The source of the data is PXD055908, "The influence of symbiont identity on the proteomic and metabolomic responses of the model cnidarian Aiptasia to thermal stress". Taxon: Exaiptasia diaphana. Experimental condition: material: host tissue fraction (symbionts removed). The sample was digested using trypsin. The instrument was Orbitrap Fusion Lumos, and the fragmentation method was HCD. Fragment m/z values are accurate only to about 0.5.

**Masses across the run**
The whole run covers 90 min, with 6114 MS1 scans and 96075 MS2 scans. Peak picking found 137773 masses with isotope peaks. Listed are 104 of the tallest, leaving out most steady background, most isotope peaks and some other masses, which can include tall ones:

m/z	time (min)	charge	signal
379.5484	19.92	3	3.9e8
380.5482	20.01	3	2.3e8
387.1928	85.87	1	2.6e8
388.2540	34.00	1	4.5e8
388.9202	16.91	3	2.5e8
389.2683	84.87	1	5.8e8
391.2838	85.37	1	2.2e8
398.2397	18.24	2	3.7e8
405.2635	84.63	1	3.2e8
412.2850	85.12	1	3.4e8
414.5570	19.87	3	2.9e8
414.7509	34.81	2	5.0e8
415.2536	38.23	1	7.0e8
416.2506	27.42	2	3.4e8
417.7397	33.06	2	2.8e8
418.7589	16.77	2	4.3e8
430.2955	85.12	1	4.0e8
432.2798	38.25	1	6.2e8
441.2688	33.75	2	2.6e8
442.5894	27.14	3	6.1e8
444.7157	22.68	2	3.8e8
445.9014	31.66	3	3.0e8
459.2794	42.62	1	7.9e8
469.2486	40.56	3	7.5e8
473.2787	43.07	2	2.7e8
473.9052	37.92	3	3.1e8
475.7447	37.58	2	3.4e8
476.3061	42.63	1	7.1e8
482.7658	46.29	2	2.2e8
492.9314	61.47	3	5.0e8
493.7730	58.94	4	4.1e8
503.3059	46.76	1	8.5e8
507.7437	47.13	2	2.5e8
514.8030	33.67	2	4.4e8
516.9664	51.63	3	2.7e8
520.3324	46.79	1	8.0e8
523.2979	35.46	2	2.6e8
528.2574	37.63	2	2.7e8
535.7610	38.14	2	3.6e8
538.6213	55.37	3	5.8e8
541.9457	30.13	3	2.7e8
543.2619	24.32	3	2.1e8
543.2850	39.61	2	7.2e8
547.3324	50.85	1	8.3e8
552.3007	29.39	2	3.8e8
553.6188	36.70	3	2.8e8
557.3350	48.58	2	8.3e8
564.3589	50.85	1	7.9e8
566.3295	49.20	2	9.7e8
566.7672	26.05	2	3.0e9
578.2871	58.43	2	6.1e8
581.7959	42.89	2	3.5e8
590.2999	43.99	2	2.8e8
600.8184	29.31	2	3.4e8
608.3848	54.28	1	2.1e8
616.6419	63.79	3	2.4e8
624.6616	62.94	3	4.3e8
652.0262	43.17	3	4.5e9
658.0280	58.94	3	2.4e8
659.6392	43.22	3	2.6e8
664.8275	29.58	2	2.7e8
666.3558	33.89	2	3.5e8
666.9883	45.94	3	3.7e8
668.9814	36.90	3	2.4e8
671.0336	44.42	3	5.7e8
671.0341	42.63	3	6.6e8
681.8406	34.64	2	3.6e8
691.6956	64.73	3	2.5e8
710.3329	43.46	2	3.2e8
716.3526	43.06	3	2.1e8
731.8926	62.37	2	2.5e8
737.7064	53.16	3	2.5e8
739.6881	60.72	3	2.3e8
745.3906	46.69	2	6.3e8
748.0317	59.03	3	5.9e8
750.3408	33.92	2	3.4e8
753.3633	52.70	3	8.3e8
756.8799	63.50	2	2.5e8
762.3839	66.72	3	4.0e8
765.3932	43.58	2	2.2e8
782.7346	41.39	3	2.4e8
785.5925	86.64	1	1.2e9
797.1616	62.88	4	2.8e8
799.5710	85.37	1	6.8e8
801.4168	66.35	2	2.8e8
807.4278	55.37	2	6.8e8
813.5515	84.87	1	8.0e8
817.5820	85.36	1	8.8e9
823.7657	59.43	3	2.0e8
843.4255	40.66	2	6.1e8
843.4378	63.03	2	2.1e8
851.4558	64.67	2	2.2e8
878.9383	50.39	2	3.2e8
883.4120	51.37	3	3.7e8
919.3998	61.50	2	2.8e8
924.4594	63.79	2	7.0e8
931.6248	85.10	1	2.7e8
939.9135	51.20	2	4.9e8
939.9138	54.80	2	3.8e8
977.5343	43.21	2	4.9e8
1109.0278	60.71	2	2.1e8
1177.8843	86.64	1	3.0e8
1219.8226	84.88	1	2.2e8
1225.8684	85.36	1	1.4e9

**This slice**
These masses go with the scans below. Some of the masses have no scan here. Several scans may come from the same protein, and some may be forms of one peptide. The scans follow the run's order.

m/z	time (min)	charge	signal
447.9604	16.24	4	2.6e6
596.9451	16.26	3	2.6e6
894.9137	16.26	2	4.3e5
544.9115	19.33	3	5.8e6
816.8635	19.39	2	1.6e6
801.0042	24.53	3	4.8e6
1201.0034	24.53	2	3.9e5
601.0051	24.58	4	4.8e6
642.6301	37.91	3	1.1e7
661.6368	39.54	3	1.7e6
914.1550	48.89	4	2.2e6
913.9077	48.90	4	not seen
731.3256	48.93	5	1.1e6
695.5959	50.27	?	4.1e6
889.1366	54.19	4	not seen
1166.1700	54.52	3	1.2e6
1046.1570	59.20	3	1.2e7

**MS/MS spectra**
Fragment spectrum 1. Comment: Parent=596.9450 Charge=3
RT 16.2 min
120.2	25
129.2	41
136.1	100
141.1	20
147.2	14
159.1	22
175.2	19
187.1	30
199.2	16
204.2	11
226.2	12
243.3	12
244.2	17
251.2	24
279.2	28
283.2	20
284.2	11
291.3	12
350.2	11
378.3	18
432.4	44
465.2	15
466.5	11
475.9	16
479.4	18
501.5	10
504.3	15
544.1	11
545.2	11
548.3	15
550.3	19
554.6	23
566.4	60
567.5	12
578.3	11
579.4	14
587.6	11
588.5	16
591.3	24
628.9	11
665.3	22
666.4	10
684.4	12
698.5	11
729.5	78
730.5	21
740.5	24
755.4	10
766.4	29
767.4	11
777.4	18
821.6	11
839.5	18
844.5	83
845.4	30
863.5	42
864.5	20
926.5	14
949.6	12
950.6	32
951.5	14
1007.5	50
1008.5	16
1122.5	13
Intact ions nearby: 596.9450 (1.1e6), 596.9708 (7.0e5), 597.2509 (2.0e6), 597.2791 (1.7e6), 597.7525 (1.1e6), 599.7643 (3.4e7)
Interpretation: FYDKGEVSPTDC[Carbamidomethyl]SKR
Estimated confidence: confident, 99%
Runners-up: none
Source protein: Uncharacterized protein (A0A913YQI2)
Fragment matches: F immonium at 120.2 | Y immonium at 136.1 | y1 at 175.2 | a2 at 283.2 | y7^2 at 432.4 | y8^2 at 475.9 | y14^3 at 548.3 | y4 at 550.3 | parent-H2O^3 at 591.3 | y5 at 665.3 | y5 isotope at 666.4 | y6 at 766.4 | y6 isotope at 767.4 | y14^2 at 821.6 | b7 at 839.5 | y7 at 863.5 | y7 isotope at 864.5 | b8 at 926.5 | y8 at 950.6 | y8 isotope at 951.5

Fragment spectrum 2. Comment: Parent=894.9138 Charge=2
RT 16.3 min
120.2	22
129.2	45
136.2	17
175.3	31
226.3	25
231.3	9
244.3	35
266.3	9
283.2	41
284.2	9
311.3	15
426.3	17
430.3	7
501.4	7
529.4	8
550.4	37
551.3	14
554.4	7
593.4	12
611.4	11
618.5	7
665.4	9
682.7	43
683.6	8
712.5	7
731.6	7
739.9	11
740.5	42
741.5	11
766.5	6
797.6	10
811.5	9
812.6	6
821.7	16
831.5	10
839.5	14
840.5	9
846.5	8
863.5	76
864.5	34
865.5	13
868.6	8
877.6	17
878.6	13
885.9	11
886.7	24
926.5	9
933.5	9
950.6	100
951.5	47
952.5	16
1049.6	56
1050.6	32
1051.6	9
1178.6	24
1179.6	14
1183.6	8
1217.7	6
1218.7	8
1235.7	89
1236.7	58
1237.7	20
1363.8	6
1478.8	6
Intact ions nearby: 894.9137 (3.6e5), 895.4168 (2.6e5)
Same neutral mass as scan 1, in a different charge state and at about the same time. The peaks in common include scan 1's b8, y1, y4, y5, y6, y7, y8 and y14^2.
Interpretation: FYDKGEVSPTDC[Carbamidomethyl]SKR
Estimated confidence: confident, 99%
Runners-up: none
Source protein: Uncharacterized protein (A0A913YQI2)
Fragment matches: Y immonium at 136.2 | y1 at 175.3 | a2 at 283.2 | b2 at 311.3 | b3 at 426.3 | y4 at 550.4 | y4 isotope at 551.3 | b4 at 554.4 | b5-H2O at 593.4 | b5 at 611.4 | y11^2 at 618.5 | y5 at 665.4 | y12^2 at 682.7 | a6 at 712.5 | y13^2 at 739.9 | b6 at 740.5 | b6 isotope at 741.5 | y6 at 766.5 | a7 at 811.5 | y14^2 at 821.7 | b7 at 839.5 | b7 isotope at 840.5 | y7-NH3 at 846.5 | y7 at 863.5 | y7 isotope at 864.5 | parent-H2O^2 at 885.9 | b8 at 926.5 | y8-NH3 at 933.5 | y8 at 950.6 | y8 isotope at 951.5 | y9 at 1049.6 | y9 isotope at 1050.6 | y10 at 1178.6 | y10 isotope at 1179.6 | y11-H2O at 1217.7 | y11-NH3 at 1218.7 | y11 at 1235.7 | y11 isotope at 1236.7 | y12 at 1363.8 | y13 at 1478.8

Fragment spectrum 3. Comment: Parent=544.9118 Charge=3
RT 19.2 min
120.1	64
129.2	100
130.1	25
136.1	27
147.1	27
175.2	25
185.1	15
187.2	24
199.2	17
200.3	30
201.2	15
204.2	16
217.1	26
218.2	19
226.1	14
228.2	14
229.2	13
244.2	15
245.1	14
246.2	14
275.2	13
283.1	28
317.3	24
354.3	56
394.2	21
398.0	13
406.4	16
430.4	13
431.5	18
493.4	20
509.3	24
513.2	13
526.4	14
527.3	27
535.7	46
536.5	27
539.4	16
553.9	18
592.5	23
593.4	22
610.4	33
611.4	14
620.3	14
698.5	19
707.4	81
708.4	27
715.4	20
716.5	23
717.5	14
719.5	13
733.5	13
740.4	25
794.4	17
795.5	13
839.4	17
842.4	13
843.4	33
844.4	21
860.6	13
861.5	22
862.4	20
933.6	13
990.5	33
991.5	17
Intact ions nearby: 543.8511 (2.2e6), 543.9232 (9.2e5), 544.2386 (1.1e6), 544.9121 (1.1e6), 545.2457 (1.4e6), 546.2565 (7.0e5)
Relative to scan 2, the neutral mass is about 156.10 Da lighter. The peaks in common include scan 2's b6 and b7. Moved by the same mass: scan 2's y4 to 394.2 (y3 here), y5 to 509.3 (y4 here), y6 to 610.4 (y5 here), y7 to 707.4 (y6 here), y8 to 794.4 (y7 here).
Interpretation: FYDKGEVSPTDC[Carbamidomethyl]SK
Estimated confidence: confident, 99%
Runners-up: none
Source protein: Uncharacterized protein (A0A913YQI2)
Fragment matches: F immonium at 120.1 | y1-H2O at 129.2 | Y immonium at 136.1 | y1 at 147.1 | a2 at 283.1 | y6^2 at 354.3 | y3 at 394.2 | y4 at 509.3 | b10-H2O^2 at 553.9 | y5 at 610.4 | b11^2 at 620.3 | y6 at 707.4 | y6 isotope at 708.4 | b6 at 740.4 | y7 at 794.4 | b7 at 839.4

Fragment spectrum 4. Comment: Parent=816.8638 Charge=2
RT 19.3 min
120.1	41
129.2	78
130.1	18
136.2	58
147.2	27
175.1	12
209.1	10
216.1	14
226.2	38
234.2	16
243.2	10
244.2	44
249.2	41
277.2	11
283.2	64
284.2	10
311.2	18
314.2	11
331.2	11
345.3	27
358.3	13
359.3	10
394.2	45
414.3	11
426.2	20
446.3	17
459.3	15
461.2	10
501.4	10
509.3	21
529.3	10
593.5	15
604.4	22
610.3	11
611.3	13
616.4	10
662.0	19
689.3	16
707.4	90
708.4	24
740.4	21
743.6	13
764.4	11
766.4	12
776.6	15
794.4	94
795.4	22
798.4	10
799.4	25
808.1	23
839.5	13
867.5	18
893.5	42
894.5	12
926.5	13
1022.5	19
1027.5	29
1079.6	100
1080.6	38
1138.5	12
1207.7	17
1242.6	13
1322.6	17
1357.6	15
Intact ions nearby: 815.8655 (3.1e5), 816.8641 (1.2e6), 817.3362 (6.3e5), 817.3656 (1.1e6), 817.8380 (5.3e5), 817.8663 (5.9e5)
Same neutral mass as scan 3, in a different charge state and at about the same time. Recurring here: that scan's b6, b7, y1, y3, y4, y5, y6 and y7.
Interpretation: FYDKGEVSPTDC[Carbamidomethyl]SK
Estimated confidence: confident, 99%
Runners-up: none
Source protein: Uncharacterized protein (A0A913YQI2)
Fragment matches: y1-H2O at 129.2 | Y immonium at 136.2 | y1 at 147.2 | y2 at 234.2 | a2 at 283.2 | b2 at 311.2 | y3 at 394.2 | b3 at 426.2 | y4 at 509.3 | y11^2 at 604.4 | y5 at 610.3 | b5 at 611.3 | y12^2 at 662.0 | y6-H2O at 689.3 | y6 at 707.4 | y6 isotope at 708.4 | b6 at 740.4 | y13^2 at 743.6 | y7 at 794.4 | y7 isotope at 795.4 | parent-H2O^2 at 808.1 | b7 at 839.5 | y8 at 893.5 | y8 isotope at 894.5 | b8 at 926.5 | y9 at 1022.5 | y10 at 1079.6 | y10 isotope at 1080.6 | y11 at 1207.7 | y12 at 1322.6

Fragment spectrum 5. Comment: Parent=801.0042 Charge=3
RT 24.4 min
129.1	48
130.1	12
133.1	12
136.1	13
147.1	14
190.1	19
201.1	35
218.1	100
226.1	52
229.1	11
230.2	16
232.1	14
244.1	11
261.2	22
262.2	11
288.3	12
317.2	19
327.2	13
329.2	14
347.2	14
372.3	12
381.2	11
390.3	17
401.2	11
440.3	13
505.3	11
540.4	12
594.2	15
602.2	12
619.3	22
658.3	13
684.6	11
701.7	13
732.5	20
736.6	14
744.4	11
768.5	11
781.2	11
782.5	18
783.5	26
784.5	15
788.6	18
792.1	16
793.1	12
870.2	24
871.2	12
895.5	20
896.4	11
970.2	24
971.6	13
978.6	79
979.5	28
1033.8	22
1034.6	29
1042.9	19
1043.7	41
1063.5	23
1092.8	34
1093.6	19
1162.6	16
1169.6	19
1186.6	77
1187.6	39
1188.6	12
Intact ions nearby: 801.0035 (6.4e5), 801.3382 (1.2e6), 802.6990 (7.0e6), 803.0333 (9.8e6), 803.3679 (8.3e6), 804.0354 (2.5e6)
Interpretation: GC[Carbamidomethyl]VEGC[Carbamidomethyl]YC[Carbamidomethyl]TKPGHYLNDENK
Estimated confidence: confident, 99%
Runners-up: none
Source protein: Uncharacterized protein (A0A913YQI2)
Fragment matches: y1-H2O at 129.1 | Y immonium at 136.1 | y1 at 147.1 | a2 at 190.1 | b2 at 218.1 | y2 at 261.2 | b3 at 317.2 | y3 at 390.3 | y4 at 505.3 | y10^2 at 594.2 | y5-NH3 at 602.2 | y5 at 619.3 | y6 at 732.5 | y13^2 at 788.6 | y14^2 at 870.2 | y7 at 895.5 | y7 isotope at 896.4 | y16^2 at 978.6 | y17^2 at 1042.9 | y18^2 at 1092.8 | y10 at 1186.6 | y10 isotope at 1187.6

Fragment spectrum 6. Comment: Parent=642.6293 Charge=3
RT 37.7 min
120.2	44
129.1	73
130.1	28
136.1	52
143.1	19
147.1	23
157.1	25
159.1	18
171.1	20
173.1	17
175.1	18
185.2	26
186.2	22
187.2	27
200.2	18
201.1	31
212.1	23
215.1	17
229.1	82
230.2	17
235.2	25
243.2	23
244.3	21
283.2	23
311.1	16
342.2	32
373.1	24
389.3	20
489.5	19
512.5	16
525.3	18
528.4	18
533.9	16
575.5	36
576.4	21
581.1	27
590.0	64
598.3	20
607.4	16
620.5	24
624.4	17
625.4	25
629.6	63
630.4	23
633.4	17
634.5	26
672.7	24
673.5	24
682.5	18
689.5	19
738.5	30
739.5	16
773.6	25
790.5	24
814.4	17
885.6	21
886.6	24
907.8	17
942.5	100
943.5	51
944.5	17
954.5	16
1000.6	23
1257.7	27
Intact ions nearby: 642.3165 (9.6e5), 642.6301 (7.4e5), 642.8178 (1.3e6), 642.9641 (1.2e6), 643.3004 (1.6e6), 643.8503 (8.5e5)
Interpretation: ISM[Oxidation]YASPC[Carbamidomethyl]DFYSVNKK
Estimated confidence: confident, 99%
Runners-up: none
Source protein: Uncharacterized protein (A0A913YQI2)
Fragment matches: F immonium at 120.2 | y1-H2O at 129.1 | Y immonium at 136.1 | y1 at 147.1 | a2 at 173.1 | b2 at 201.1 | y3 at 389.3 | b9-H2O^2 at 512.5 | y5 at 575.5 | y9^2 at 581.1 | y10^2 at 629.6 | y6 at 738.5 | y6 isotope at 739.5 | y7 at 885.6 | y8 at 1000.6 | y10 at 1257.7

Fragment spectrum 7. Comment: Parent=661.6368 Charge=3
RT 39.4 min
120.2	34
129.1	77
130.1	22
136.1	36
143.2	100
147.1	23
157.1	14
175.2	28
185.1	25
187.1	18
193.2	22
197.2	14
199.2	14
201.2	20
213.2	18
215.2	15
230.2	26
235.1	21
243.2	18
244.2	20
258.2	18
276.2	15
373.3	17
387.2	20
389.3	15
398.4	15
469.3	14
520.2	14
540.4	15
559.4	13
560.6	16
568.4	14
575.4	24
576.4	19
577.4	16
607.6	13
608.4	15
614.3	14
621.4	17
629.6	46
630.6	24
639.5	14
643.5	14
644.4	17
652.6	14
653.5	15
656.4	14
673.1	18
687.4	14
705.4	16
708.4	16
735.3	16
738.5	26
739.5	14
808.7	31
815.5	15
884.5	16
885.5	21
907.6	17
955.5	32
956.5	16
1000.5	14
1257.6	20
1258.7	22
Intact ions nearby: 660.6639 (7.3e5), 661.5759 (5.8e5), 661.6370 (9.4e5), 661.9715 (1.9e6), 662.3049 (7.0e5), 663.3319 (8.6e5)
Relative to scan 6, this peptide measures about 57.02 Da heavier. The peaks in common include scan 6's y1, y3, y5, y6, y7, y8, y10 and y10^2. Moved by the same mass: scan 6's b2 to 258.2.
Interpretation: [Carbamidomethyl]-ISM[Oxidation]YASPC[Carbamidomethyl]DFYSVNKK
Estimated confidence: likely, 65%
Runners-up: something else [unlikely, 35%]
Source protein: Uncharacterized protein (A0A913YQI2), if the peptide is right
Fragment matches: F immonium at 120.2 | y1-H2O at 129.1 | Y immonium at 136.1 | a1 at 143.2 | y1 at 147.1 | a2 at 230.2 | b2 at 258.2 | b3-H2O at 387.2 | y3 at 389.3 | b4 at 568.4 | y5 at 575.4 | b10-H2O^2 at 614.3 | b5-H2O at 621.4 | y10^2 at 629.6 | y11^2 at 673.1 | y12^2 or b6-H2O at 708.4 | y6 at 738.5 | y6 isotope at 739.5 | y7 at 885.5 | y8 at 1000.5 | y10 at 1257.6

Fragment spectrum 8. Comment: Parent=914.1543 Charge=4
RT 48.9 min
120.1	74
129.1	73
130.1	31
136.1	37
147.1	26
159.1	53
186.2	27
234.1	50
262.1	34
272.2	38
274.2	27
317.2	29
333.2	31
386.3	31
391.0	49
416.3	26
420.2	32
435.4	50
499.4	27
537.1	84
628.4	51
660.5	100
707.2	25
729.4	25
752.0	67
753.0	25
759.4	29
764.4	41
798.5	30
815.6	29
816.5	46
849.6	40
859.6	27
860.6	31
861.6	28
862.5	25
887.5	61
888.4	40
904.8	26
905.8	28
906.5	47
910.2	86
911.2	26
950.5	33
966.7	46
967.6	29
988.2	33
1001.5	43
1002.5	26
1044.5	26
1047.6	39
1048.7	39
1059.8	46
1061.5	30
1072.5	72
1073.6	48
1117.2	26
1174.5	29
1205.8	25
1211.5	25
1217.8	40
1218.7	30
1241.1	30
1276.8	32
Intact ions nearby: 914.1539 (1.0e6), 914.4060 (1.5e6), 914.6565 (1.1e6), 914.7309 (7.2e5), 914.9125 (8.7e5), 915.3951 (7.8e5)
Interpretation: RGGDIETSANAFSNDWISTKPTQDC[Carbamidomethyl]HGGDDWSK via the M+1 peak
Estimated confidence: probable, 85%
Runners-up: something else [unlikely, 15%]
Source protein: Uncharacterized protein (A0A913YQI2)
Fragment matches: F immonium at 120.1 | a1 or y1-H2O at 129.1 | b3^2 at 136.1 | y1 at 147.1 | W immonium at 159.1 | a2 at 186.2 | y2 at 234.1 | b4 at 386.3 | y3 at 420.2 | b5 at 499.4 | b11^2 at 537.1 | b6 at 628.4 | y6 at 707.2 | b7 at 729.4 | y13^2 at 752.0 | y7 at 764.4 | b8-H2O at 798.5 | b8 at 816.5 | b9 at 887.5 | b9 isotope at 888.4 | y16^2 at 910.2 | y17^2 at 966.7 | b10 at 1001.5 | b10 isotope at 1002.5 | y9-NH3 at 1044.5 | y18^2 at 1059.8 | y9 at 1061.5 | b11 at 1072.5 | b11 isotope at 1073.6 | y19^2 at 1117.2 | y21^2 at 1217.8

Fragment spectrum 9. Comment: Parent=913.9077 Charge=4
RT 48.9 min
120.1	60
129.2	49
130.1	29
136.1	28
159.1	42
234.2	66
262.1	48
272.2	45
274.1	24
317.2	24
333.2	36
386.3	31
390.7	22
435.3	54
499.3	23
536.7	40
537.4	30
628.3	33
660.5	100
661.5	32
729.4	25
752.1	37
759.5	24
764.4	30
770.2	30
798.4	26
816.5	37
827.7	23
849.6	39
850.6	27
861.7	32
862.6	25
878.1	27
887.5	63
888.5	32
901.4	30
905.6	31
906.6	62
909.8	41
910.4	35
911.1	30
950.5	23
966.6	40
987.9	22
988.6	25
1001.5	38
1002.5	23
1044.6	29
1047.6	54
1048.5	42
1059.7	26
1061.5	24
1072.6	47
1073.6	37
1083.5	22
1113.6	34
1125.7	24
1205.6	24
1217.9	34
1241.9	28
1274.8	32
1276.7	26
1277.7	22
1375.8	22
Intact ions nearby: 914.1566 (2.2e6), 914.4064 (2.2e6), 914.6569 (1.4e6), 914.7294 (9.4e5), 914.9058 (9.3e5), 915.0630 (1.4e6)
Interpretation: RGGDIETSANAFSNDWISTKPTQDC[Carbamidomethyl]HGGDDWSK
Estimated confidence: confident, 99%
Runners-up: none
Source protein: Uncharacterized protein (A0A913YQI2)
Fragment matches: F immonium at 120.1 | a1 or y1-H2O at 129.2 | b3^2 at 136.1 | W immonium at 159.1 | y2 at 234.2 | b4 at 386.3 | b5 at 499.3 | b6 at 628.3 | b7 at 729.4 | y13^2 at 752.1 | y7 at 764.4 | b8-H2O at 798.4 | b8 at 816.5 | b16^2 at 861.7 | b9 at 887.5 | b9 isotope at 888.5 | y8 at 901.4 | y17^2 at 966.6 | b10 at 1001.5 | b10 isotope at 1002.5 | y18^2 at 1059.7 | y9 at 1061.5 | b11 at 1072.6 | b11 isotope at 1073.6 | y21^2 at 1217.9

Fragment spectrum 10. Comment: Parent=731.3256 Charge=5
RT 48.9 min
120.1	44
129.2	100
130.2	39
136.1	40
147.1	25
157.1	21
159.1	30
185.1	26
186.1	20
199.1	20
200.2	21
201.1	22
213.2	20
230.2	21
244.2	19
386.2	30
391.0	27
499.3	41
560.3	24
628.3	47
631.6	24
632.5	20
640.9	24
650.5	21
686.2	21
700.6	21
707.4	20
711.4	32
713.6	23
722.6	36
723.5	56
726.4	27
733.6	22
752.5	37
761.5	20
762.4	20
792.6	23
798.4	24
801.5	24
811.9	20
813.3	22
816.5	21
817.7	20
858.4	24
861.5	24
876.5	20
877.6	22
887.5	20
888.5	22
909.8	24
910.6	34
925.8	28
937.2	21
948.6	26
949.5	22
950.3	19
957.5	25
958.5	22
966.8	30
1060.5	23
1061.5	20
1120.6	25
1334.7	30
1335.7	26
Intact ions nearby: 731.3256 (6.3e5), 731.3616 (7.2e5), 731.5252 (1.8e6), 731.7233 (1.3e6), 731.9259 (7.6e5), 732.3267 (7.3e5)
The same neutral mass as scan 9, in a different charge state and at about the same time. Recurring here: scan 9's b3^2, b4, b5, b6, b8, b9, b16^2 and y17^2.
Interpretation: RGGDIETSANAFSNDWISTKPTQDC[Carbamidomethyl]HGGDDWSK
Estimated confidence: probable, 90%
Runners-up: none
Source protein: Uncharacterized protein (A0A913YQI2)
Fragment matches: F immonium at 120.1 | a1 or y1-H2O at 129.2 | b3^2 at 136.1 | y1 at 147.1 | W immonium at 159.1 | b4 at 386.2 | b5 at 499.3 | b6 at 628.3 | y5 at 650.5 | y6 at 707.4 | b8-H2O at 798.4 | b8 at 816.5 | b16^2 at 861.5 | b9 at 887.5 | y16^2 or b17-NH3^2 at 909.8 | y17^2 at 966.8

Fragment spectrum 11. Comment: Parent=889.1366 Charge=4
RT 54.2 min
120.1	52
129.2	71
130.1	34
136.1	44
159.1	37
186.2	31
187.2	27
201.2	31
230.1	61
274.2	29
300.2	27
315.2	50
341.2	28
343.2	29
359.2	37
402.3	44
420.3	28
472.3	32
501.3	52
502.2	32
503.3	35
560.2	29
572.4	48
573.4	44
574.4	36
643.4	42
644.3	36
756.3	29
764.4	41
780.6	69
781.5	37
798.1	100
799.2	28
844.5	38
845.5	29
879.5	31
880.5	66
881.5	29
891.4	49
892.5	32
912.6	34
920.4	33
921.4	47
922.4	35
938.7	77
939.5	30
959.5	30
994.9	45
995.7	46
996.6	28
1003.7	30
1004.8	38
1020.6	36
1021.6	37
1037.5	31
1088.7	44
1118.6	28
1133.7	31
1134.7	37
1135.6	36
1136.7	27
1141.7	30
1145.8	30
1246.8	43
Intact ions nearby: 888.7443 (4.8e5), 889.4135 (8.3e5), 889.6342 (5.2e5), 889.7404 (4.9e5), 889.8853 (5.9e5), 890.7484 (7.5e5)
Interpretation: GGDIETSANAFSNDWISTKPTQDC[Carbamidomethyl]H[Carbamidomethyl]GGDDWSK
Estimated confidence: unlikely, 35%
Runners-up: something else [likely, 65%]
Source protein: Uncharacterized protein (A0A913YQI2), if the peptide is right
Fragment matches: F immonium at 120.1 | y1-H2O at 129.2 | W immonium at 159.1 | b3 at 230.1 | b4 at 343.2 | y3 at 420.3 | b5 at 472.3 | y9^2 at 560.2 | y7 at 764.4 | y16^2 at 938.7 | y17^2 or y26^3 at 994.9 | y9 at 1118.6 | y19^2 at 1145.8

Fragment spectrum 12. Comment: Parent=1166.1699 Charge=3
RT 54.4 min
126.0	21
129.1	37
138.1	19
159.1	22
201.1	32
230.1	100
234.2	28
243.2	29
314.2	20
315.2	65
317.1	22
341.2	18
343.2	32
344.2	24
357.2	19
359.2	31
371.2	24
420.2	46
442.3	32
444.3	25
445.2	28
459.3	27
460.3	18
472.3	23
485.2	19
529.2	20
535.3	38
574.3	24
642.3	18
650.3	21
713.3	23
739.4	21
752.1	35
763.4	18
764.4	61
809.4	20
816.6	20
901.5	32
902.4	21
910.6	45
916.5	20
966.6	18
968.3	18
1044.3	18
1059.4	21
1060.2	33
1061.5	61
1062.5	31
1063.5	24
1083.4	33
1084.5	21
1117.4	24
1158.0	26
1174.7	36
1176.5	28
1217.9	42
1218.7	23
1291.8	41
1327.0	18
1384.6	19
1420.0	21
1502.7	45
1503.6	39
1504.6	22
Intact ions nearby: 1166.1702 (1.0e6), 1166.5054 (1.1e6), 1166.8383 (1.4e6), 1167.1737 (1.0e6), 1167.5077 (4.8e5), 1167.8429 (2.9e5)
Relative to scan 10, the neutral mass is about 156.10 Da lighter. Shared peaks include that scan's y5 and y17^2. Moved by the same mass: scan 10's b4 to 230.1 (b3 here), b5 to 343.2 (b4 here), b6 to 472.3 (b5 here).
Interpretation: GGDIETSANAFSNDWISTKPTQDC[Carbamidomethyl]HGGDDWSK
Estimated confidence: confident, 99%
Runners-up: none
Source protein: Uncharacterized protein (A0A913YQI2)
Fragment matches: y1-H2O at 129.1 | W immonium at 159.1 | b3 at 230.1 | y2 at 234.2 | b4 at 343.2 | y3 at 420.2 | a5 at 444.3 | b5 at 472.3 | y4 at 535.3 | b7-H2O at 642.3 | y5 at 650.3 | b8-H2O at 713.3 | y13^2 at 752.1 | y7 at 764.4 | y8 at 901.5 | y8 isotope at 902.4 | b10 at 916.5 | y17^2 at 966.6 | y18^2 at 1059.4 | y9 at 1061.5 | y9 isotope at 1062.5 | y10 at 1176.5 | y21^2 at 1217.9 | y23^2 at 1327.0 | y13 at 1502.7 | y13 isotope at 1503.6

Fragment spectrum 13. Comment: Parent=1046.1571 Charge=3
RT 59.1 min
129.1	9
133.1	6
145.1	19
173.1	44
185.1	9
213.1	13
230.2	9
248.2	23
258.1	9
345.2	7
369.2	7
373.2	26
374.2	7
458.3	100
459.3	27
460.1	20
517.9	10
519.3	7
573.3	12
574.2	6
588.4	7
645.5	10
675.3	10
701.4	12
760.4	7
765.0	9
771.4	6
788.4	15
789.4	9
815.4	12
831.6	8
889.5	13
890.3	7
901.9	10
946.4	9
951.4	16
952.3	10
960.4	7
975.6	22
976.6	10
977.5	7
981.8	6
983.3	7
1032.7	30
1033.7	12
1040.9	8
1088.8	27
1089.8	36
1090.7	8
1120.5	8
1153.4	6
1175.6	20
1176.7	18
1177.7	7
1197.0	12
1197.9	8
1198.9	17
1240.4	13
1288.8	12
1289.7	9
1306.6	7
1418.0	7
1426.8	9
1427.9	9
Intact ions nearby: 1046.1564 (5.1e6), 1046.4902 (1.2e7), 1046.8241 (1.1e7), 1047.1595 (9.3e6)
Interpretation: TAIPDC[Carbamidomethyl]SSQLTC[Carbamidomethyl]AADQELSLC[Carbamidomethyl]NKDPLTK
Estimated confidence: confident, 99%
Runners-up: none
Source protein: Uncharacterized protein (A0A913YQI2)
Fragment matches: y1-H2O at 129.1 | a2 at 145.1 | b2 at 173.1 | y2-H2O at 230.2 | y2 at 248.2 | a3 at 258.1 | b7^2 at 373.2 | y4 at 458.3 | y4 isotope at 459.3 | y5 at 573.3 | y10^2 at 588.4 | y6 at 701.4 | y7 at 815.4 | y16^2 at 901.9 | y25^3 at 951.4 | b9 at 960.4 | y8 at 975.6 | y8 isotope at 976.6 | y18^2 at 1032.7 | y10 at 1175.6 | y10 isotope at 1176.7 | y21^2 at 1197.0 | y22^2 at 1240.4 | y11 at 1288.8 | y11 isotope at 1289.7 | a12 at 1306.6

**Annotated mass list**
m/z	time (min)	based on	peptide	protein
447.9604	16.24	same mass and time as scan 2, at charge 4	FYDKGEVSPTDC[Carbamidomethyl]SKR	Uncharacterized protein (A0A913YQI2)
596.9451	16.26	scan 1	FYDKGEVSPTDC[Carbamidomethyl]SKR	Uncharacterized protein (A0A913YQI2)
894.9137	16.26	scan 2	FYDKGEVSPTDC[Carbamidomethyl]SKR	Uncharacterized protein (A0A913YQI2)
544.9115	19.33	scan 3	FYDKGEVSPTDC[Carbamidomethyl]SK	Uncharacterized protein (A0A913YQI2)
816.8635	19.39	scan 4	FYDKGEVSPTDC[Carbamidomethyl]SK	Uncharacterized protein (A0A913YQI2)
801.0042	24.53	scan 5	GC[Carbamidomethyl]VEGC[Carbamidomethyl]YC[Carbamidomethyl]TKPGHYLNDENK	Uncharacterized protein (A0A913YQI2)
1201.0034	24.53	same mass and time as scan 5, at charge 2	GC[Carbamidomethyl]VEGC[Carbamidomethyl]YC[Carbamidomethyl]TKPGHYLNDENK	Uncharacterized protein (A0A913YQI2)
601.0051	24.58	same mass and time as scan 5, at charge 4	GC[Carbamidomethyl]VEGC[Carbamidomethyl]YC[Carbamidomethyl]TKPGHYLNDENK	Uncharacterized protein (A0A913YQI2)
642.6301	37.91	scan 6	ISM[Oxidation]YASPC[Carbamidomethyl]DFYSVNKK	Uncharacterized protein (A0A913YQI2)
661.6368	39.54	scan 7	[Carbamidomethyl]-ISM[Oxidation]YASPC[Carbamidomethyl]DFYSVNKK (uncertain)	Uncharacterized protein (A0A913YQI2), if the peptide is right
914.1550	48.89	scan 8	RGGDIETSANAFSNDWISTKPTQDC[Carbamidomethyl]HGGDDWSK via the M+1 peak	Uncharacterized protein (A0A913YQI2)
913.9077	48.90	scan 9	RGGDIETSANAFSNDWISTKPTQDC[Carbamidomethyl]HGGDDWSK	Uncharacterized protein (A0A913YQI2)
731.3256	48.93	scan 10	RGGDIETSANAFSNDWISTKPTQDC[Carbamidomethyl]HGGDDWSK	Uncharacterized protein (A0A913YQI2)
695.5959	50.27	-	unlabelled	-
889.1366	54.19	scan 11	GGDIETSANAFSNDWISTKPTQDC[Carbamidomethyl]H[Carbamidomethyl]GGDDWSK (only a guess)	Uncharacterized protein (A0A913YQI2), if the peptide is right
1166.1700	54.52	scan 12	GGDIETSANAFSNDWISTKPTQDC[Carbamidomethyl]HGGDDWSK	Uncharacterized protein (A0A913YQI2)
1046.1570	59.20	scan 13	TAIPDC[Carbamidomethyl]SSQLTC[Carbamidomethyl]AADQELSLC[Carbamidomethyl]NKDPLTK	Uncharacterized protein (A0A913YQI2)

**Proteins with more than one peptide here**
- Scans 1, 2, 3, 4, 5, 6, 8, 9, 10, 12 and 13: 7 peptides of Uncharacterized protein (A0A913YQI2). These scans cover residues 1060-1108, 1174-1201, 1223-1242 and 1344-1358 of its 2245 residues. Scans 7 and 11 may belong here too.